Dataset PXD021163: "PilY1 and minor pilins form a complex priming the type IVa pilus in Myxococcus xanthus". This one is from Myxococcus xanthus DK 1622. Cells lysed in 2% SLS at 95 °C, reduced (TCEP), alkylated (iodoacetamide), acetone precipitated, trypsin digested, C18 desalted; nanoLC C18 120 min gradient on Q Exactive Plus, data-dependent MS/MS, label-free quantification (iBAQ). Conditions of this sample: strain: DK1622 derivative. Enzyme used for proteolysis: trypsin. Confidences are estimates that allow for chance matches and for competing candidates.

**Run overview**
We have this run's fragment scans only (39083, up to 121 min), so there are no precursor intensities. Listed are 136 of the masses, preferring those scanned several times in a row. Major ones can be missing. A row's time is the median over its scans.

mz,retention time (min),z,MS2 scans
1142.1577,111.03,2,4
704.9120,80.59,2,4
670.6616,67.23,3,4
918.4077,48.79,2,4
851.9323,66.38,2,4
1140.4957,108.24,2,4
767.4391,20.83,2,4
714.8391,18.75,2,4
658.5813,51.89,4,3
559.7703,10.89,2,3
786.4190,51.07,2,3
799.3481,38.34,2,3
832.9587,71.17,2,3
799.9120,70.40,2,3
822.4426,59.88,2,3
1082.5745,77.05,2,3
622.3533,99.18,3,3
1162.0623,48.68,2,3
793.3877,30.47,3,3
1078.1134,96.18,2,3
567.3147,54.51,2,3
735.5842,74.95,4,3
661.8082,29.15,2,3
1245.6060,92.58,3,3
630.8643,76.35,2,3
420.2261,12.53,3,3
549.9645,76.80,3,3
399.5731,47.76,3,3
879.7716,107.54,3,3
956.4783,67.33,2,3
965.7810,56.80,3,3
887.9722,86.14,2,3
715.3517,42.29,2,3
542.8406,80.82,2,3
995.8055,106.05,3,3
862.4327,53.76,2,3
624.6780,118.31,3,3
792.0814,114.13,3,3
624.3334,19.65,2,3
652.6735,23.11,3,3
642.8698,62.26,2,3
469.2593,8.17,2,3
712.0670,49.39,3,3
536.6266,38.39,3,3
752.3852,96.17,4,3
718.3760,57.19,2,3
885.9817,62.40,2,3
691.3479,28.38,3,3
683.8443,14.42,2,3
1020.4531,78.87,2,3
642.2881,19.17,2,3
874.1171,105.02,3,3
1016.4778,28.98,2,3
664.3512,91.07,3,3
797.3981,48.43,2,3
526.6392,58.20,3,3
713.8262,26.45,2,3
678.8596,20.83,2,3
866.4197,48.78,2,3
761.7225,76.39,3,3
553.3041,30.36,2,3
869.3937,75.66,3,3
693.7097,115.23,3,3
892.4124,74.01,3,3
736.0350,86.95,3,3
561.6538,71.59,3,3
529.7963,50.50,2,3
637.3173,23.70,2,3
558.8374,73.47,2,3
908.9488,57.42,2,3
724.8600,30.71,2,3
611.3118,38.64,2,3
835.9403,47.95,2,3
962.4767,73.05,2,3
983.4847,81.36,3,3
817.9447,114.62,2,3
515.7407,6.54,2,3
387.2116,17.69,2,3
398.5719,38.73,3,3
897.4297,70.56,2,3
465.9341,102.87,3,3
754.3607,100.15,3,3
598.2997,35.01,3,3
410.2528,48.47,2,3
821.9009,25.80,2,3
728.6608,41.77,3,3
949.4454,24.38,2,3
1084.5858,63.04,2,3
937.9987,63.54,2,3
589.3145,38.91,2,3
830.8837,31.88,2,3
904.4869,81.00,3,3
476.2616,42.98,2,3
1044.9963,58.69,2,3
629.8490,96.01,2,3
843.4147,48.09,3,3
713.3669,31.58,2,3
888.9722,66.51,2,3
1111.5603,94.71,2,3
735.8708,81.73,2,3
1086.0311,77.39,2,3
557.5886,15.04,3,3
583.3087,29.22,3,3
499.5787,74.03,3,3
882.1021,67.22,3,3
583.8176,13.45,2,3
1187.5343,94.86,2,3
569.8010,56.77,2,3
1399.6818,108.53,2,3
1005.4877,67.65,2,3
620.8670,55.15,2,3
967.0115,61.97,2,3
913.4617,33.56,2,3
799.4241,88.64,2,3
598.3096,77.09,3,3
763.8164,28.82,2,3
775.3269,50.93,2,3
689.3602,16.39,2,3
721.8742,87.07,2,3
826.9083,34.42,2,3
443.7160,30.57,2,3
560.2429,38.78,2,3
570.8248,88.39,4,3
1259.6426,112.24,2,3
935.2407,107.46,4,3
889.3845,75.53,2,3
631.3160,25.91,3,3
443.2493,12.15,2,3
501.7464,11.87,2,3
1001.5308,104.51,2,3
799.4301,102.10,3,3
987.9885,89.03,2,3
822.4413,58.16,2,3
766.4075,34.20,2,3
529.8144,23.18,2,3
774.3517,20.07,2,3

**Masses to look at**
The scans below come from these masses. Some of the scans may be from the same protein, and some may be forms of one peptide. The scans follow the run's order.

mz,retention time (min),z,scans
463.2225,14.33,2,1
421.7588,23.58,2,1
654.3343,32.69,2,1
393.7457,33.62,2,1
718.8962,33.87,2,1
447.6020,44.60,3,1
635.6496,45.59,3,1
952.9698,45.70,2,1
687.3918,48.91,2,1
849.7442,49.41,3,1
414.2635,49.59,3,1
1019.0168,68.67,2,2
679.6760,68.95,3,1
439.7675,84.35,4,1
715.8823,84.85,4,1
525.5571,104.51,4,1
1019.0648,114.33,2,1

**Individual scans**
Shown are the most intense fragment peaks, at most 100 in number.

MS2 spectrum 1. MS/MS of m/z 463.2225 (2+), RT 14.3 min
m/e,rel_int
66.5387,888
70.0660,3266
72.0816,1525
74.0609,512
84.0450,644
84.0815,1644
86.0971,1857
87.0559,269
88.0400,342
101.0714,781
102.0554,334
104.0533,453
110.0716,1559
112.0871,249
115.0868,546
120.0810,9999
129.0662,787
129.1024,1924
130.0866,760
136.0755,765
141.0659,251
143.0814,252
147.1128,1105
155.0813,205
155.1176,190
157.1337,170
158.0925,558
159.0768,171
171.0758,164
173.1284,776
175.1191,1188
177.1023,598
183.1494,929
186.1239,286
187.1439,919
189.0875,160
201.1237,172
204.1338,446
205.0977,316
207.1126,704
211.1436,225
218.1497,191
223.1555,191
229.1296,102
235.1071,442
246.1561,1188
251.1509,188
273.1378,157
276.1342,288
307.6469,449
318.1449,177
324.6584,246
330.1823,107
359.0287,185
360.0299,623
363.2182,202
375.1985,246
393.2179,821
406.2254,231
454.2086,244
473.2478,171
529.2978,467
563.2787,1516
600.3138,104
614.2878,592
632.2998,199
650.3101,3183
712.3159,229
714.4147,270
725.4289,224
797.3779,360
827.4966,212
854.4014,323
Top candidate: AGFSTSEAR
Est. probability: 0.99
Peaks accounted for: y1 = 175.1191, y2 = 246.1561, y3 = 375.1985, y5 = 563.2787, y6 = 650.3101, y7 = 797.3779, y8 = 854.4014, b2 = 129.0662, b3 = 276.1342, y1-NH3 = 158.0925, y2-NH3 = 229.1296, y5-H2O++ = 273.1378, y6-H2O = 632.2998, a2 = 101.0714, T immonium = 74.0609, E-H2O immonium = 84.0450, E immonium = 102.0554, R-NH3 immonium = 112.0871, F immonium = 120.0810

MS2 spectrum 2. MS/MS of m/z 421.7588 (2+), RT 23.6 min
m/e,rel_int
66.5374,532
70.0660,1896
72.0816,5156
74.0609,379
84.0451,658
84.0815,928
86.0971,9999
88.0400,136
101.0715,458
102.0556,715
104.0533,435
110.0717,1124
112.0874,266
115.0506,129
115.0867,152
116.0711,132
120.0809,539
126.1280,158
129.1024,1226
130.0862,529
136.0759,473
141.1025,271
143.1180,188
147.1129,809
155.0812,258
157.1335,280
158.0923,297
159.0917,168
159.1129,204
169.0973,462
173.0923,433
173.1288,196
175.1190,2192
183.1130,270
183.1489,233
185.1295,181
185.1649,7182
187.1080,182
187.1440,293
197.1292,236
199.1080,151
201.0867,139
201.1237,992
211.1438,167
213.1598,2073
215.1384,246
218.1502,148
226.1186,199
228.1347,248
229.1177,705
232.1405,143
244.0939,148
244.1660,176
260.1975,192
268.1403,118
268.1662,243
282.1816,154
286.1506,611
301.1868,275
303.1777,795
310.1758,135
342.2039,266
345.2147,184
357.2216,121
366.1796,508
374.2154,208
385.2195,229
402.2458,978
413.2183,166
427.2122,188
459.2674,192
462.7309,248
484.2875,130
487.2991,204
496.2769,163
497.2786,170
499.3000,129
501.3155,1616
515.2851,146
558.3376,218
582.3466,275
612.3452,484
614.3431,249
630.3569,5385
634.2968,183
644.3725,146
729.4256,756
Top candidate: LVEVVQR
Est. probability: 0.99
Peaks accounted for: y1 = 175.1190, y2 = 303.1777, y3 = 402.2458, y4 = 501.3155, y5 = 630.3569, y6 = 729.4256, b2 = 213.1598, b3 = 342.2039, y1-NH3 = 158.0923, y2-NH3 = 286.1506, y3-NH3 = 385.2195, y4-NH3 = 484.2875, y5-H2O = 612.3452, a2 = 185.1649, int(VE-CO) = 201.1237, int(VQ) = 228.1347, int(VE) = 229.1177, V immonium = 72.0816, E-H2O immonium = 84.0451, L/I immonium = 86.0971, Q immonium = 101.0715, E immonium = 102.0556, R-NH3 immonium = 112.0874

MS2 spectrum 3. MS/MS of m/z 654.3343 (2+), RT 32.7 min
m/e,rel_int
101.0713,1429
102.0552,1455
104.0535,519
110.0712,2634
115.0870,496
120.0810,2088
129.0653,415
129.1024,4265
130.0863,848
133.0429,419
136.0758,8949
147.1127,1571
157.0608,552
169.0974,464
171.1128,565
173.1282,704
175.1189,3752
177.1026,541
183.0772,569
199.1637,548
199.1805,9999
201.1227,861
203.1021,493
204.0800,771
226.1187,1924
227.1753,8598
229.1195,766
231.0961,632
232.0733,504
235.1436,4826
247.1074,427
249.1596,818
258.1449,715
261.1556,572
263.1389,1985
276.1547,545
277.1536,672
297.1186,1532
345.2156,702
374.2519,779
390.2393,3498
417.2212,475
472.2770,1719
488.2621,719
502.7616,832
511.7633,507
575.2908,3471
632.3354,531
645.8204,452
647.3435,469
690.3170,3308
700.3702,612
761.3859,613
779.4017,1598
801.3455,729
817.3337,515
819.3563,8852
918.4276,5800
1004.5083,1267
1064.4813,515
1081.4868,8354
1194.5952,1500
Top candidate: ILYVEDSAQNR
Est. probability: 0.99
Peaks accounted for: y1 = 175.1189, y3 = 417.2212, y4 = 488.2621, y5 = 575.2908, y6 = 690.3170, y7 = 819.3563, y8 = 918.4276, y9 = 1081.4868, b2 = 227.1753, b3 = 390.2393, y7-H2O = 801.3455, a2 = 199.1805, precursor-NH3++ = 645.8204, int(VE-CO) = 201.1227, int(VE) = 229.1195, int(YV-CO) = 235.1436, int(LY-CO) = 249.1596, int(YV) = 263.1389, int(LY) = 277.1536, Q immonium = 101.0713, E immonium = 102.0552, Y immonium = 136.0758

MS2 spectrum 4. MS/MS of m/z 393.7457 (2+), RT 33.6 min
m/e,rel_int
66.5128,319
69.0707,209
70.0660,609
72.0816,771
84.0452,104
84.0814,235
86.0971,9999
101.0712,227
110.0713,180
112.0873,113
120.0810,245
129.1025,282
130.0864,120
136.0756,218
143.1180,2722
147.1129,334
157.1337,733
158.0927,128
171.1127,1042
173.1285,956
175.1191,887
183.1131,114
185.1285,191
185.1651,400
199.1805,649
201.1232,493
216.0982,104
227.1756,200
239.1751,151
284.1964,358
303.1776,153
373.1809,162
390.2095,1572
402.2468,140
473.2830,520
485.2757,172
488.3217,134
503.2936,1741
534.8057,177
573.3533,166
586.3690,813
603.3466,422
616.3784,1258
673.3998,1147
Top candidate: GLLLSQR
Est. probability: 0.80
Alternatives: something unlisted (0.20)
Peaks accounted for: y1 = 175.1191, y2 = 303.1776, y3 = 390.2095, y4 = 503.2936, y5 = 616.3784, b2 = 171.1127, b3 = 284.1964, y1-NH3 = 158.0927, y3-NH3 = 373.1809, a2 = 143.1180, int(LS-CO) = 173.1285, int(LS-H2O) = 183.1131, int(LL-CO) = 199.1805, int(LS) = 201.1232, int(SQ) = 216.0982, int(LL) = 227.1756, Q-NH3 immonium = 84.0452, L/I immonium = 86.0971, Q immonium = 101.0712, R-NH3 immonium = 112.0873

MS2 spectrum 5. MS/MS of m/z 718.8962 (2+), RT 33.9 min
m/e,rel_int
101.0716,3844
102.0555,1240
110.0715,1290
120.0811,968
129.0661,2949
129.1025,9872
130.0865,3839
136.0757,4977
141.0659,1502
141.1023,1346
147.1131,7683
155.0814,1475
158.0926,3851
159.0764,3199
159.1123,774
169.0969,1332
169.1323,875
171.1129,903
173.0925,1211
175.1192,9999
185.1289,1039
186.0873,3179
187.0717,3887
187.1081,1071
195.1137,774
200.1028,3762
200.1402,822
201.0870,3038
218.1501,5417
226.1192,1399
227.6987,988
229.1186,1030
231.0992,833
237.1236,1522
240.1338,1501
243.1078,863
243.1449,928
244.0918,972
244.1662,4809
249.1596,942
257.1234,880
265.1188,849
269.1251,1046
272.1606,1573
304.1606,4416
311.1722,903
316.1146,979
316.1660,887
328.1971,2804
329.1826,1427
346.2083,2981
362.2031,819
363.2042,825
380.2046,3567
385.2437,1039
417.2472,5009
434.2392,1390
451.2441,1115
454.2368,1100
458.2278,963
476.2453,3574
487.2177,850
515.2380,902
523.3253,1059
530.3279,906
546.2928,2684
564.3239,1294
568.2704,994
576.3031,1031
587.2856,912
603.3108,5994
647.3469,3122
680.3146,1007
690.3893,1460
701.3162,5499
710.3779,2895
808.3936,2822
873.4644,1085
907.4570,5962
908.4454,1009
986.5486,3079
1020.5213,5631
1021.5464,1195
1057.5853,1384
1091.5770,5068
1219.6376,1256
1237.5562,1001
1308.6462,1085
Top candidate: KGGHALEDVIAQAK
Est. probability: 0.99
Peaks accounted for: y1 = 147.1131, y2 = 218.1501, y3 = 346.2083, y4 = 417.2472, y5 = 530.3279, y8 = 873.4644, y9 = 986.5486, y10 = 1057.5853, b3 = 243.1449, b4 = 380.2046, b5 = 451.2441, b6 = 564.3239, b8 = 808.3936, b9 = 907.4570, b9++ = 454.2368, b11 = 1091.5770, b11++ = 546.2928, b12 = 1219.6376, y1-H2O = 129.1025, y1-NH3 = 130.0865, y2-H2O = 200.1402, y3-H2O = 328.1971, y3-NH3 = 329.1826, b2-NH3 = 169.0969, b3-NH3 = 226.1192, precursor-NH3++ = 710.3779, Q immonium = 101.0716, E immonium = 102.0555, H immonium = 110.0715

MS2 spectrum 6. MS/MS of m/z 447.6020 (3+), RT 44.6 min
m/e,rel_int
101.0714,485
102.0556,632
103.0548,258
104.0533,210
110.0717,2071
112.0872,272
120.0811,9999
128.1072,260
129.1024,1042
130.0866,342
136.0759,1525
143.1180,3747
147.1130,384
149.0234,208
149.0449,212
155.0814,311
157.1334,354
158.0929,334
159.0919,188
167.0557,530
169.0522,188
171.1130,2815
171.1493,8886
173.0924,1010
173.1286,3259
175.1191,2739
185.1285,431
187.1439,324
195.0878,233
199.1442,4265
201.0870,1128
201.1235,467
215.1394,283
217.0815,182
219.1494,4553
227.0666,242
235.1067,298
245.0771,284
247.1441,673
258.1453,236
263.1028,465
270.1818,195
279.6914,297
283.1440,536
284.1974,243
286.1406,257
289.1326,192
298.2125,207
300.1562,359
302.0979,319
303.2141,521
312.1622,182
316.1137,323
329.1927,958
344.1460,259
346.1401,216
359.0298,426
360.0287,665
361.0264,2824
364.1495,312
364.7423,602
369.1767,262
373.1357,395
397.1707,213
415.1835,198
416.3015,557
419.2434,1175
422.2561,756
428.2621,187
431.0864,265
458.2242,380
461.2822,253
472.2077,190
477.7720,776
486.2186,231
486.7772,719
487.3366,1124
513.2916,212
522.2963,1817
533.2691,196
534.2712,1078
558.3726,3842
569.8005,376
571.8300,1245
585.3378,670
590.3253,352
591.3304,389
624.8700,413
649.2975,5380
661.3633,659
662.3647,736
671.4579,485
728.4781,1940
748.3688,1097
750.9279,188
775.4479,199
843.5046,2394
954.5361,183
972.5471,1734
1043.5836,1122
Top candidate: VVVAEDGIAALKR
Est. probability: 0.99
Peaks accounted for: y1 = 175.1191, y2 = 303.2141, y3 = 416.3015, y4 = 487.3366, y5 = 558.3726, y5++ = 279.6914, y6 = 671.4579, y7 = 728.4781, y7++ = 364.7423, y8 = 843.5046, y8++ = 422.2561, y9 = 972.5471, y9++ = 486.7772, y10 = 1043.5836, y10++ = 522.2963, y11++ = 571.8300, b2 = 199.1442, b3 = 298.2125, y1-NH3 = 158.0929, y9-H2O = 954.5361, y9-H2O++ = 477.7720, y10-H2O++ = 513.2916, a2 = 171.1493, int(VVA) = 270.1818, int(DGI) = 286.1406, int(VAE) = 300.1562, int(EDG) = 302.0979, int(AED) = 316.1137, int(AEDG) = 373.1357, int(VAED) = 415.1835, E immonium = 102.0556, R-NH3 immonium = 112.0872

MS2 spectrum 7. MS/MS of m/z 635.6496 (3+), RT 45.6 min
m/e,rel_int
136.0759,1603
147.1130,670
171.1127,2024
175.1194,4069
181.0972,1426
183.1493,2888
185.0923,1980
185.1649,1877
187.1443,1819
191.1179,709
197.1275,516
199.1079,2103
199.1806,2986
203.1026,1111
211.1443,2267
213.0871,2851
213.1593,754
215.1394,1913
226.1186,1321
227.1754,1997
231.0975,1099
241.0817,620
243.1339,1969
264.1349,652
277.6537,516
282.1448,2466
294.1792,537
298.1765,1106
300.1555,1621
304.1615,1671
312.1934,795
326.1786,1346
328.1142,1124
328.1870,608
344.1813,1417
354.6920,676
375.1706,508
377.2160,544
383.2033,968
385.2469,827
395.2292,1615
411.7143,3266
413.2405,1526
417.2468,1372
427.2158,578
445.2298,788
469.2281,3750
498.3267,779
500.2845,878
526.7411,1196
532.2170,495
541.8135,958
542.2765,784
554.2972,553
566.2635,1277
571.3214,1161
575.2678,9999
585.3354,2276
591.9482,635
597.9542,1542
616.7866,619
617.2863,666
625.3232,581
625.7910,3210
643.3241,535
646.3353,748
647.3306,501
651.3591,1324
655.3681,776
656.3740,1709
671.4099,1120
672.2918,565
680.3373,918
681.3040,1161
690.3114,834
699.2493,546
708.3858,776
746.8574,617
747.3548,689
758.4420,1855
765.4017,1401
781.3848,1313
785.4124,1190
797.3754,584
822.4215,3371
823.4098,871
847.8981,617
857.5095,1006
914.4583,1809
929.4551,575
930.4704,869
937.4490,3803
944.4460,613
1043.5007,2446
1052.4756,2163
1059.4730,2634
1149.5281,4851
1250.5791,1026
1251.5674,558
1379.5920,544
Top candidate: LPTTLETPDN[+0.9840]GGGPHLER
Est. probability: 0.99
Peaks accounted for: y1 = 175.1194, y2 = 304.1615, y3 = 417.2468, y4 = 554.2972, y4++ = 277.6537, y5 = 651.3591, y5++ = 326.1786, y6 = 708.3858, y6++ = 354.6920, y7 = 765.4017, y7++ = 383.2033, y8 = 822.4215, y8++ = 411.7143, y9 = 937.4490, y9++ = 469.2281, y10 = 1052.4756, y10++ = 526.7411, y11 = 1149.5281, y11++ = 575.2678, y12 = 1250.5791, y12++ = 625.7910, y13++ = 690.3114, y14++ = 746.8574, y15++ = 797.3754, y16++ = 847.8981, y17+++ = 597.9542, b2 = 211.1443, b3 = 312.1934, b4 = 413.2405, b6 = 655.3681, y11-H2O++ = 566.2635, y12-H2O++ = 616.7866, y12-NH3++ = 617.2863, y13-H2O++ = 681.3040, b3-H2O = 294.1792, b4-H2O = 395.2292, a2 = 183.1493, a4 = 385.2469, int(PT-CO) = 171.1127, int(PT-H2O) = 181.0972, int(PD-CO) = 185.0923, int(TL-CO) = 187.1443, int(TL-H2O) = 197.1275, int(PT) = 199.1079, int(TT) = 203.1026, int(PD) = 213.0871, int(TL) = 215.1394, int(ET) = 231.0975, int(LE) = 243.1339, int(PTT-H2O) = 282.1448, int(PTT) = 300.1555, int(PDN[+0.9840]) = 328.1142, int(TLE) = 344.1813, int(TTLE) = 445.2298, y14++ 13C = 747.3548

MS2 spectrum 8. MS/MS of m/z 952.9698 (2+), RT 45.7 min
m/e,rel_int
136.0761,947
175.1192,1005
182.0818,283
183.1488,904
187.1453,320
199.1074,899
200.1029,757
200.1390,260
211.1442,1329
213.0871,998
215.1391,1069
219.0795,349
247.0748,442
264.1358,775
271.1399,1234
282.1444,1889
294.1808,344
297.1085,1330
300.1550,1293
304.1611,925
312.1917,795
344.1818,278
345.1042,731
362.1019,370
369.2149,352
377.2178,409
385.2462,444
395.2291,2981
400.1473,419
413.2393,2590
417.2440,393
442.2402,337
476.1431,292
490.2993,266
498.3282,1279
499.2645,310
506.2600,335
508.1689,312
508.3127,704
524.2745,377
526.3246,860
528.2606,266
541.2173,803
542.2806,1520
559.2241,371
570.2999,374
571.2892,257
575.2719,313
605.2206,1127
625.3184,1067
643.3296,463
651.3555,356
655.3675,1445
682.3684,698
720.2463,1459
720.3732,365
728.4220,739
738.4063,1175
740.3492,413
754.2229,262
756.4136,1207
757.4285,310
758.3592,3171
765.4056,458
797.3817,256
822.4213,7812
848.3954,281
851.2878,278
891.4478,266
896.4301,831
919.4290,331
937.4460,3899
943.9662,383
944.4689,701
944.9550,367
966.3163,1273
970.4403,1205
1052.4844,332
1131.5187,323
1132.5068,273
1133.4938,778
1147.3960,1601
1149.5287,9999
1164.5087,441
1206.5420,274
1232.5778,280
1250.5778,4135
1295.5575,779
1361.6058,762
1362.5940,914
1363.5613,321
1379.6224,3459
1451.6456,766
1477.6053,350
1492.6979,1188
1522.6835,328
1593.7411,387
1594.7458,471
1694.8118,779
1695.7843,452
Same neutral mass as scan 7, at another charge and at about the same time. Recurring here: that scan's y7, y8, y9, y10, y11, y11++, y12 and y15++.
Top candidate: LPTTLETPDN[+0.9840]GGGPHLER
Est. probability: 0.99
Peaks accounted for: y1 = 175.1192, y2 = 304.1611, y3 = 417.2440, y5 = 651.3555, y7 = 765.4056, y8 = 822.4213, y9 = 937.4460, y10 = 1052.4844, y11 = 1149.5287, y11++ = 575.2719, y12 = 1250.5778, y13 = 1379.6224, y14 = 1492.6979, y15 = 1593.7411, y15++ = 797.3817, y16 = 1694.8118, y17++ = 896.4301, b2 = 211.1442, b3 = 312.1917, b4 = 413.2393, b5 = 526.3246, b6 = 655.3675, b7 = 756.4136, y9-H2O = 919.4290, y11-H2O = 1131.5187, y11-NH3 = 1132.5068, y12-H2O = 1232.5778, y13-H2O = 1361.6058, y13-NH3 = 1362.5940, b3-H2O = 294.1808, b4-H2O = 395.2291, b5-H2O = 508.3127, b7-H2O = 738.4063, a2 = 183.1488, a4 = 385.2462, a5 = 498.3282, a7 = 728.4220, precursor-H2O++ = 943.9662, precursor-NH3++ = 944.4689, int(TL-CO) = 187.1453, int(PT) = 199.1074, int(PD) = 213.0871, int(TL) = 215.1391, int(PTT-H2O) = 282.1444, int(PTT) = 300.1550, int(TLE) = 344.1818, int(DN[+0.9840]GG) = 345.1042, int(PTTLE) = 542.2806, int(PTTLET) = 643.3296, y15 13C = 1594.7458

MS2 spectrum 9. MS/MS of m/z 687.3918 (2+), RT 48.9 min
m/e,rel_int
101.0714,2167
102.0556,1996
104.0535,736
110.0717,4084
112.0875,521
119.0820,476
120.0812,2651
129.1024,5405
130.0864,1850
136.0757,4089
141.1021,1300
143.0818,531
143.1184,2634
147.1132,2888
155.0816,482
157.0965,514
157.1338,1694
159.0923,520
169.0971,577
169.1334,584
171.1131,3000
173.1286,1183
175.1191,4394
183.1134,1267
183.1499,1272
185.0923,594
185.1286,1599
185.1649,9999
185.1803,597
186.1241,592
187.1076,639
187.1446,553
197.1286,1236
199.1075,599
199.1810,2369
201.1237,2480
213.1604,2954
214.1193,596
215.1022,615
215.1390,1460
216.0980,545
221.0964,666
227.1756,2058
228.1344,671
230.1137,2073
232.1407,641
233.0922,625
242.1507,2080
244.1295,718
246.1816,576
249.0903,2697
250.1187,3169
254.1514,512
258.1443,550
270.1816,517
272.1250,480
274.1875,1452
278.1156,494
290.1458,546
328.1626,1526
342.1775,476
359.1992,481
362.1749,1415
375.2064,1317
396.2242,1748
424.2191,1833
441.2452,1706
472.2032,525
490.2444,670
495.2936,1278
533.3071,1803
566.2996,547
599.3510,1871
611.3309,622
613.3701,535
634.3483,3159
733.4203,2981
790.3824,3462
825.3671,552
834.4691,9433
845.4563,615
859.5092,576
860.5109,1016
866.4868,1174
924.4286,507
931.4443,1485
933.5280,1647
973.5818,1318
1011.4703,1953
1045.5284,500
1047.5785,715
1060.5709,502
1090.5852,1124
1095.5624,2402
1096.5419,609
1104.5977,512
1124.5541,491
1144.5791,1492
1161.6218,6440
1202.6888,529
Top candidate: VLGGNVTVTSTLGR
Est. probability: 0.99
Peaks accounted for: y1 = 175.1191, y2 = 232.1407, y5 = 533.3071, y6 = 634.3483, y7 = 733.4203, y8 = 834.4691, y9 = 933.5280, y10 = 1047.5785, y11 = 1104.5977, y12 = 1161.6218, b2 = 213.1604, b3 = 270.1816, b5 = 441.2452, b5-NH3 = 424.2191, a2 = 185.1649, int(LGG) = 228.1344, int(GGNV) = 328.1626, int(LGGN) = 342.1775, R-NH3 immonium = 112.0875

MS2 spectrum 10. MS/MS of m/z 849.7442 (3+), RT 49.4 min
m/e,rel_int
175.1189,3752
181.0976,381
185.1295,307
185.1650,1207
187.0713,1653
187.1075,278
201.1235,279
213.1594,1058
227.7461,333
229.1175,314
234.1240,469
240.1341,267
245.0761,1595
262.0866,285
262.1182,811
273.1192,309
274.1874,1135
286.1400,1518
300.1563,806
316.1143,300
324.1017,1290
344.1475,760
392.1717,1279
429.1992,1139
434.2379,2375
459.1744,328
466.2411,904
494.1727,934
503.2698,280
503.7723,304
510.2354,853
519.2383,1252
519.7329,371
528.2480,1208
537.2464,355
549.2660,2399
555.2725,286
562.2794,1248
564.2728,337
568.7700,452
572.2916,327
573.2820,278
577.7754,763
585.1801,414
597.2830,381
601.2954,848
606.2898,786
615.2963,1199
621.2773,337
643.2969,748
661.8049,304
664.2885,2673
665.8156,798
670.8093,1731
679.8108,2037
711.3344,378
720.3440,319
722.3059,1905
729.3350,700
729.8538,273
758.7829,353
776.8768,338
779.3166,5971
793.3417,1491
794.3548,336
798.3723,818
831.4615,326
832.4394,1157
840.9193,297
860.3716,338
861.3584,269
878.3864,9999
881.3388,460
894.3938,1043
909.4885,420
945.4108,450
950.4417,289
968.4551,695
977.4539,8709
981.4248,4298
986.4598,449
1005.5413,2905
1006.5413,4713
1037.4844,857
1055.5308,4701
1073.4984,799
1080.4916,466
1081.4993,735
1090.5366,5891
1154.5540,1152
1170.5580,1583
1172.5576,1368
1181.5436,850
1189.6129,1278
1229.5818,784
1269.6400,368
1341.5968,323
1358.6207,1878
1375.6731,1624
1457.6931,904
Top candidate: SLHQSSGTSTSVGEVLVVDDDSATR
Est. probability: 0.99
Peaks accounted for: y1 = 175.1189, y4 = 434.2379, y5 = 549.2660, y6 = 664.2885, y7 = 779.3166, y8 = 878.3864, y9 = 977.4539, y10 = 1090.5366, y11 = 1189.6129, y13 = 1375.6731, b2 = 201.1235, b4 = 466.2411, b8 = 798.3723, b10 = 986.4598, b11 = 1073.4984, b11++ = 537.2464, b12 = 1172.5576, b13 = 1229.5818, b13++ = 615.2963, b14 = 1358.6207, b14++ = 679.8108, b15 = 1457.6931, b15++ = 729.3350, y8-H2O = 860.3716, y8-NH3 = 861.3584, b10-H2O = 968.4551, b11-H2O++ = 528.2480, b12-H2O = 1154.5540, b12-H2O++ = 577.7754, b13-H2O++ = 606.2898, b14-NH3 = 1341.5968, b14-H2O++ = 670.8093, b15-H2O++ = 720.3440, b16-H2O++ = 776.8768, int(VL-CO) = 185.1650, int(GE) = 187.0713, int(SV) = 187.1075, int(VL) = 213.1594, int(EV) = 229.1175, int(VGE) = 286.1400, int(VVDD) = 429.1992

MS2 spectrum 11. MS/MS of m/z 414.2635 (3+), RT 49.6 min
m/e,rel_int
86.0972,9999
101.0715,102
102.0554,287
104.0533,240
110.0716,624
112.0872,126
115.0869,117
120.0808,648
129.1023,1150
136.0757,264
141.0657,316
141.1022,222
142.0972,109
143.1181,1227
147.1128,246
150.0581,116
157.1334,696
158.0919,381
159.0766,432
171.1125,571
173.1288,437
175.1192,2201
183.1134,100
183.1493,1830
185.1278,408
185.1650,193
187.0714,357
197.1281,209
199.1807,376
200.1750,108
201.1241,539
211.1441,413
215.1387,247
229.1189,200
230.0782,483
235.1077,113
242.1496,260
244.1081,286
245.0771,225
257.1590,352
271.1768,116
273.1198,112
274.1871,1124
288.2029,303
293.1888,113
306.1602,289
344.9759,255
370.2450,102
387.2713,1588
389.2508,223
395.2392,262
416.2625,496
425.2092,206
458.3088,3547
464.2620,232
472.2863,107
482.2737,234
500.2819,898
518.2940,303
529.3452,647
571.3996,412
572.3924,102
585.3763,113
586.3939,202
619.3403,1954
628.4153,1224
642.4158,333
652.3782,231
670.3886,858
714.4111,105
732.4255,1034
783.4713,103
Top candidate: KVGGTGLGLAIVR
Est. probability: 0.99
Peaks accounted for: y1 = 175.1192, y2 = 274.1871, y3 = 387.2713, y4 = 458.3088, y6 = 628.4153, b6 = 500.2819, b8 = 670.3886, b9 = 783.4713, y1-NH3 = 158.0919, y2-NH3 = 257.1590, y3-NH3 = 370.2450, b2-NH3 = 211.1441, b6-H2O = 482.2737, b8-H2O = 652.3782, a2 = 200.1750, a6 = 472.2863, int(GT-H2O) = 141.0657, int(GL-CO) = 143.1181, int(LA-CO) = 157.1334, int(GT) = 159.0766, int(GL) = 171.1125, int(LA) = 185.1278, int(GLA) = 242.1496, int(GGTG) = 273.1198, L/I immonium = 86.0972, R-NH3 immonium = 112.0872

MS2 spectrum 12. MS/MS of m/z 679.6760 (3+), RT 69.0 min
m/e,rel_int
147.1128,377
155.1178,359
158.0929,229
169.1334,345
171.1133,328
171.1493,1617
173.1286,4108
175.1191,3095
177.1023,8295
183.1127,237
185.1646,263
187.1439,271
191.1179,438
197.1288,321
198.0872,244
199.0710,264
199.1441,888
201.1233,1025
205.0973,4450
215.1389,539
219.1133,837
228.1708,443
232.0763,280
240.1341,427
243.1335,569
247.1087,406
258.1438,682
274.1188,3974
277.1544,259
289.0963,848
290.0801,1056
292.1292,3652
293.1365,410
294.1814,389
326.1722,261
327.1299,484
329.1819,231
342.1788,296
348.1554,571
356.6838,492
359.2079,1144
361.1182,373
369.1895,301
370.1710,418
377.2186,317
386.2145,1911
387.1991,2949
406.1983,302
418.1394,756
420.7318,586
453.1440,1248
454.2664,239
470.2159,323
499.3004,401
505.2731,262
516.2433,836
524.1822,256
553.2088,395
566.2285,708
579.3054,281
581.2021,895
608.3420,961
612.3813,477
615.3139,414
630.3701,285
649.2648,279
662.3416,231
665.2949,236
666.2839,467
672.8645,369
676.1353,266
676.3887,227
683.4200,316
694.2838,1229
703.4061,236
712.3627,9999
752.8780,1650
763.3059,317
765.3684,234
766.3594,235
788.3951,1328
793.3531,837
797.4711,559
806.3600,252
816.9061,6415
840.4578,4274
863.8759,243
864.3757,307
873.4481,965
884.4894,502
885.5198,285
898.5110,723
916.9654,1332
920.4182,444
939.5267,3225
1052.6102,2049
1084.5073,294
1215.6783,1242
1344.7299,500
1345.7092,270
Top candidate: GFSLGAC[+57.0215]EYLVKPVEPDR
Est. probability: 0.99
Peaks accounted for: y1 = 175.1191, y3 = 387.1991, y4 = 516.2433, y5 = 615.3139, y6 = 712.3627, y6++ = 356.6838, y7 = 840.4578, y7++ = 420.7318, y8 = 939.5267, y9 = 1052.6102, y10 = 1215.6783, y10++ = 608.3420, y11++ = 672.8645, y12++ = 752.8780, y13++ = 788.3951, y14++ = 816.9061, y15++ = 873.4481, y16++ = 916.9654, b2 = 205.0973, b3 = 292.1292, y1-NH3 = 158.0929, y3-H2O = 369.1895, y3-NH3 = 370.1710, b3-H2O = 274.1188, a2 = 177.1023, int(PV-CO) = 169.1334, int(LG) = 171.1133, int(SL-CO) = 173.1286, int(SL-H2O) = 183.1127, int(PV) = 197.1288, int(SL) = 201.1233, int(VK) = 228.1708, int(AC[+57.0215]) = 232.0763, int(SLG-H2O) = 240.1341, int(SLG) = 258.1438, int(YL) = 277.1544, int(GAC[+57.0215]) = 289.0963, int(C[+57.0215]E) = 290.0801, int(PVE) = 326.1722, int(SLGA) = 329.1819, int(AC[+57.0215]E) = 361.1182, int(EYL) = 406.1983, int(GAC[+57.0215]E) = 418.1394, int(C[+57.0215]EY) = 453.1440, int(KPVE) = 454.2664, int(AC[+57.0215]EY) = 524.1822, int(C[+57.0215]EYL) = 566.2285
Probably co-isolated: FAELTNALIPGGR [z=2] - b2 = 219.1133, b3 = 348.1554, y4 = 386.2145, y5 = 499.3004, y6 = 612.3813, y7 = 683.4200, y9 = 898.5110

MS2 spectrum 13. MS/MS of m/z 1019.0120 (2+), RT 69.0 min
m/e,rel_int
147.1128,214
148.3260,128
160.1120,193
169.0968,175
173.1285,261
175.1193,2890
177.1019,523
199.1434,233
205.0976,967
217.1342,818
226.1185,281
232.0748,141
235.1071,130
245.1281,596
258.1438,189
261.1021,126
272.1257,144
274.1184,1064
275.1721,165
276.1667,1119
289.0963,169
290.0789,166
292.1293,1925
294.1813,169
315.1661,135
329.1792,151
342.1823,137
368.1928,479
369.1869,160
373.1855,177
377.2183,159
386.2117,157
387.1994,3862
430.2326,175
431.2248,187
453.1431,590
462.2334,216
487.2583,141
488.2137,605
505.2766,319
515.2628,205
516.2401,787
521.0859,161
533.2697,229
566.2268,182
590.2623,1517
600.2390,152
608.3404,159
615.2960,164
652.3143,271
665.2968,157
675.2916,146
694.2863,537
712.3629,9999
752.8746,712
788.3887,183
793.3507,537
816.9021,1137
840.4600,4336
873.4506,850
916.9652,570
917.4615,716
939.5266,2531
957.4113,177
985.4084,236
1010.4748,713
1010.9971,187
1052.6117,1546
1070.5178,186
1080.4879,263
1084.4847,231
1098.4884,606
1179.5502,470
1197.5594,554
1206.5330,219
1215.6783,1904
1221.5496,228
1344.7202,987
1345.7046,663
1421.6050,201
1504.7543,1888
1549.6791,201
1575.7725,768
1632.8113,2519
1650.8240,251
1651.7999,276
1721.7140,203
Same neutral mass as scan 12, in a different charge state and at about the same time. Shared peaks include that scan's y9, y10, y10++, y12++, y13++, y14++, y15++ and y16++.
Top candidate: GFSLGAC[+57.0215]EYLVKPVEPDR
Est. probability: 0.99
Peaks accounted for: y1 = 175.1193, y3 = 387.1994, y4 = 516.2401, y6 = 712.3629, y7 = 840.4600, y8 = 939.5266, y9 = 1052.6117, y10 = 1215.6783, y10++ = 608.3404, y11 = 1344.7202, y12 = 1504.7543, y12++ = 752.8746, y13 = 1575.7725, y13++ = 788.3887, y14 = 1632.8113, y14++ = 816.9021, y15++ = 873.4506, y16++ = 916.9652, b2 = 205.0976, b3 = 292.1293, b5 = 462.2334, b6 = 533.2697, b9 = 985.4084, b10 = 1098.4884, b11 = 1197.5594, b15 = 1650.8240, y3-H2O = 369.1869, b3-H2O = 274.1184, b6-H2O = 515.2628, b7-H2O = 675.2916, b10-H2O = 1080.4879, b11-H2O = 1179.5502, a2 = 177.1019, a6 = 505.2766, a9 = 957.4113, int(AC[+57.0215]) = 232.0748, int(FS) = 235.1071, int(SLG) = 258.1438, int(GAC[+57.0215]) = 289.0963, int(C[+57.0215]E) = 290.0789, int(C[+57.0215]EY) = 453.1431, int(C[+57.0215]EYL) = 566.2268, y16++ 13C = 917.4615

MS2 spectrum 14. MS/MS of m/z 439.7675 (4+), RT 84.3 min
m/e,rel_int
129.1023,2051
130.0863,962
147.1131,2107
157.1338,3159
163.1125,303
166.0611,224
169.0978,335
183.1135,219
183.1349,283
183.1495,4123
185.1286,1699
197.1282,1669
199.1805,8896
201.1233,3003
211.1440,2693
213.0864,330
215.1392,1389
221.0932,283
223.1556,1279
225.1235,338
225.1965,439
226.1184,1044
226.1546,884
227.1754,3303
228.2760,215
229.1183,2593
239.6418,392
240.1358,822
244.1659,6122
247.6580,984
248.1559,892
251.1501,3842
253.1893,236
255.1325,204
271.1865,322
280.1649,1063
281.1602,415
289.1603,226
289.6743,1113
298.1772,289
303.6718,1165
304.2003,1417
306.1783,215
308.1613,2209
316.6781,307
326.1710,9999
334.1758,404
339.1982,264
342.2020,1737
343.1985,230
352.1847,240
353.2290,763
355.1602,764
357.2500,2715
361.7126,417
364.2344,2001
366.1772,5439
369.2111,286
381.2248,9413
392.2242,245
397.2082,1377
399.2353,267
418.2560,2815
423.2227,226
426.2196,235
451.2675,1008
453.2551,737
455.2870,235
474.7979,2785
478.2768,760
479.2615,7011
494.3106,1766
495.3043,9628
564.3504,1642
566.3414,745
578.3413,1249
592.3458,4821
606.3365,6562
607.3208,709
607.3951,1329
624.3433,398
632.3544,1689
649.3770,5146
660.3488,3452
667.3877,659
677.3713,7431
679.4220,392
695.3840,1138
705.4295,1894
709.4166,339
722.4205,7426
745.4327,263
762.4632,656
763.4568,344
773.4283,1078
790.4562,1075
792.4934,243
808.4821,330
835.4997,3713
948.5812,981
Top candidate: ELRPQAILLDIHLPK
Est. probability: 0.99
Peaks accounted for: y1 = 147.1131, y2 = 244.1659, y3 = 357.2500, y4 = 494.3106, y4++ = 247.6580, y5 = 607.3951, y5++ = 304.2003, y6 = 722.4205, y6++ = 361.7126, y7 = 835.4997, y7++ = 418.2560, y8 = 948.5812, y8++ = 474.7979, b3 = 399.2353, b5 = 624.3433, b6 = 695.3840, y1-H2O = 129.1023, y1-NH3 = 130.0863, y2-H2O = 226.1546, b2-H2O = 225.1235, b3-H2O = 381.2248, b4-H2O = 478.2768, b4-NH3 = 479.2615, b4-H2O++ = 239.6418, b4-NH3++ = 240.1358, b5-H2O = 606.3365, b5-NH3 = 607.3208, b5-H2O++ = 303.6718, b6-H2O = 677.3713, b7-H2O = 790.4562, a2 = 215.1392, a6 = 667.3877, int(AI-CO) = 157.1338, int(LP-CO) = 183.1495, int(AI) = 185.1286, int(IL-CO) = 199.1805, int(LD-CO) = 201.1233, int(LP) = 211.1440, int(IH-CO) = 223.1556, int(PQ) = 226.1184, int(IL) = 227.1754, int(LD) = 229.1183, int(IH) = 251.1501, int(LLD) = 342.2020, int(IHL) = 364.2344, int(DIH) = 366.1772, int(RPQA) = 453.2551, int(ILLD) = 455.2870, int(LRPQ) = 495.3043

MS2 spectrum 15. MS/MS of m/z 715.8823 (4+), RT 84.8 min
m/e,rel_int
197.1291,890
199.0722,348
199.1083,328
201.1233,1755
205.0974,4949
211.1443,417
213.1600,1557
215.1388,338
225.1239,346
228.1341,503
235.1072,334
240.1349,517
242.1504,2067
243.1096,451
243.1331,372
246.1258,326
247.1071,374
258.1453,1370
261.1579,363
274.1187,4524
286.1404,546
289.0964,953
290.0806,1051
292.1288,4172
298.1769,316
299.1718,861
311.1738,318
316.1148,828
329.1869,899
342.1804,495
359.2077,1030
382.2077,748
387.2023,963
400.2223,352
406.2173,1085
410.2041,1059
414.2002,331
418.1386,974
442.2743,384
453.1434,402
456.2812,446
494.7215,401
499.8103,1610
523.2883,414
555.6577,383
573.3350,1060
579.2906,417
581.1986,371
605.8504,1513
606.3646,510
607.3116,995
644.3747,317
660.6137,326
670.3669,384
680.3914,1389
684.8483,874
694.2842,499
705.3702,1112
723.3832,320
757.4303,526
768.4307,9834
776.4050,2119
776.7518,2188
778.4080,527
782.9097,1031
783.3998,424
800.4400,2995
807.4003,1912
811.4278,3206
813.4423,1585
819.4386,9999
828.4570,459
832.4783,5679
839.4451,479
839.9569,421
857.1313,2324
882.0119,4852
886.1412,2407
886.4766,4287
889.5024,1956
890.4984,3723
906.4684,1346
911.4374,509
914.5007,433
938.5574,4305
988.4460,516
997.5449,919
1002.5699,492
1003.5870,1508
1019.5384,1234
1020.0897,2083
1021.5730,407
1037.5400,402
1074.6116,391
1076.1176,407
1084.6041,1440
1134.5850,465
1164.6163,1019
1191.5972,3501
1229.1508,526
Relative to scan 13, the neutral mass is about 823.49 Da heavier. The peaks in common include that scan's b2 and b3. Moved by the same mass, divided by the ion's charge: that scan's y10++ to 1020.0897 (y17++ here), y12++ to 1164.6163 (y19++ here).
Top candidate: GFSLGAC[+57.0215]EYLVKPVEPDRLVEVVQR
Est. probability: 0.99
Peaks accounted for: y8++ = 499.8103, y10++ = 605.8504, y11++ = 670.3669, y13++ = 768.4307, y14++ = 832.4783, y15++ = 882.0119, y16++ = 938.5574, y17++ = 1020.0897, y17+++ = 680.3914, y18++ = 1084.6041, y19++ = 1164.6163, y19+++ = 776.7518, y20+++ = 800.4400, y21+++ = 819.4386, y22+++ = 857.1313, y23+++ = 886.1412, b2 = 205.0974, b3 = 292.1288, b3-H2O = 274.1187, b4-H2O = 387.2023, int(PV) = 197.1291, int(SL) = 201.1233, int(LV) = 213.1600, int(VQ) = 228.1341, int(FS) = 235.1072, int(SLG-H2O) = 240.1349, int(LGA) = 242.1504, int(SLG) = 258.1453, int(GAC[+57.0215]) = 289.0964, int(C[+57.0215]E) = 290.0806, int(GAC[+57.0215]E) = 418.1386, int(C[+57.0215]EY) = 453.1434, y23+++ 13C = 886.4766

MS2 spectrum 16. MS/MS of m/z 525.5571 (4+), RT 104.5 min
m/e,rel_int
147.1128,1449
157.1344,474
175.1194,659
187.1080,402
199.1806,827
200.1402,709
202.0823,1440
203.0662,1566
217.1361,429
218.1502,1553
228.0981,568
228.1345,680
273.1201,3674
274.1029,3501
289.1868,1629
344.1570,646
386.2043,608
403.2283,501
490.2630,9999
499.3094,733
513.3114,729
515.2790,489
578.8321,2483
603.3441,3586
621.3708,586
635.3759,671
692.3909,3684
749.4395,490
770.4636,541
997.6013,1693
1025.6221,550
Top candidate: SDALKLRQIMLNLLSNAAK
Est. probability: 0.99
Peaks accounted for: y1 = 147.1128, y2 = 218.1502, y3 = 289.1868, y4 = 403.2283, y5 = 490.2630, y6 = 603.3441, b2 = 203.0662, b3 = 274.1029, b5 = 515.2790, b9 = 1025.6221, b9++ = 513.3114, b10++ = 578.8321, b11++ = 635.3759, b12++ = 692.3909, y2-H2O = 200.1402, y4-NH3 = 386.2043, int(SN) = 202.0823, int(LN) = 228.1345, int(SNA) = 273.1201, int(SNAA) = 344.1570

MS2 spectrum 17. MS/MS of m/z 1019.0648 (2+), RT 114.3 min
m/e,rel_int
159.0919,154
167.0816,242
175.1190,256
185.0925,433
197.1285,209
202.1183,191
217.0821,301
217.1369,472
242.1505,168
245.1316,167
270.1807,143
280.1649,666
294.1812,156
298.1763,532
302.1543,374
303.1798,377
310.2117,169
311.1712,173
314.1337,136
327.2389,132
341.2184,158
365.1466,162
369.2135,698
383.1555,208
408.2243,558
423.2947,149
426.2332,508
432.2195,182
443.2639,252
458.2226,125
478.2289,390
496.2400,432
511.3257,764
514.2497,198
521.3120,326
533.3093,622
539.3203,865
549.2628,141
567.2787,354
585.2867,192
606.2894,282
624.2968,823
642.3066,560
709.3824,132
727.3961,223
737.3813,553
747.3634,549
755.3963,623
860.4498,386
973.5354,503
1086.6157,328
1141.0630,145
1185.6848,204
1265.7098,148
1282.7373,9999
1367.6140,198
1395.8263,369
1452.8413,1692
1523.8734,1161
Top candidate: SEPSLAGIPVILISVEEQR
Est. probability: 0.99
Peaks accounted for: y1 = 175.1190, y2 = 303.1798, y3 = 432.2195, y6 = 747.3634, y7 = 860.4498, y8 = 973.5354, y9 = 1086.6157, y10 = 1185.6848, y11 = 1282.7373, y12 = 1395.8263, y13 = 1452.8413, y14 = 1523.8734, b2 = 217.0821, b3 = 314.1337, b5 = 514.2497, b6 = 585.2867, b7 = 642.3066, b8 = 755.3963, y11-NH3 = 1265.7098, b4-H2O = 383.1555, b5-H2O = 496.2400, b6-H2O = 567.2787, b7-H2O = 624.2968, b8-H2O = 737.3813, a8 = 727.3961, int(PS-H2O) = 167.0816, int(PS) = 185.0925, int(PV) = 197.1285, int(LAG) = 242.1505, int(PSL-H2O) = 280.1649, int(PSL) = 298.1763, int(IPV) = 310.2117, int(PSLA) = 369.2135, int(IPVI) = 423.2947, int(PSLAG) = 426.2332, int(PSLAGI) = 539.3203

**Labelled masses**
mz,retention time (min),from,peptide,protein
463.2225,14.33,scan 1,AGFSTSEAR,histidine kinase (Q1DEC4)
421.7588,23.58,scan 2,LVEVVQR,histidine kinase (Q1DEC4)
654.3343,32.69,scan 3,ILYVEDSAQNR,histidine kinase (Q1DEC4)
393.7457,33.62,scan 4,GLLLSQR (uncertain),"histidine kinase (Q1DEC4), if the peptide is right"
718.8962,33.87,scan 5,KGGHALEDVIAQAK,histidine kinase (Q1DEC4)
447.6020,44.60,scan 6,VVVAEDGIAALKR,histidine kinase (Q1DEC4)
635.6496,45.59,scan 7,LPTTLETPDN[+0.9840]GGGPHLER,histidine kinase (Q1DEC4)
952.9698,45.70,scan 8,LPTTLETPDN[+0.9840]GGGPHLER,histidine kinase (Q1DEC4)
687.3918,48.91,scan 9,VLGGNVTVTSTLGR,histidine kinase (Q1DEC4)
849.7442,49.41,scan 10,SLHQSSGTSTSVGEVLVVDDDSATR,histidine kinase (Q1DEC4)
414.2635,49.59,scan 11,KVGGTGLGLAIVR,histidine kinase (Q1DEC4)
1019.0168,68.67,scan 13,GFSLGAC[+57.0215]EYLVKPVEPDR,histidine kinase (Q1DEC4)
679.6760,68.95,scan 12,GFSLGAC[+57.0215]EYLVKPVEPDR,histidine kinase (Q1DEC4)
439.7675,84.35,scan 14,ELRPQAILLDIHLPK,histidine kinase (Q1DEC4)
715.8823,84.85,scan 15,GFSLGAC[+57.0215]EYLVKPVEPDRLVEVVQR,histidine kinase (Q1DEC4)
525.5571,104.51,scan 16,SDALKLRQIMLNLLSNAAK,histidine kinase (Q1DEC4)
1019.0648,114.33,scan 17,SEPSLAGIPVILISVEEQR,histidine kinase (Q1DEC4)

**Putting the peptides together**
- Scans 1, 2, 3, 5, 6, 7, 8, 9, 10, 11, 12, 13, 14, 15, 16 and 17: 14 peptides of histidine kinase (MXAN_0733, Q1DEC4). These scans cover residues 464-482, 533-545, 550-563, 571-588, 633-645, 648-662, 674-692, 695-744, 754-762, 832-845 and 862-872 of its 981 residues. Scan 4 may belong here too.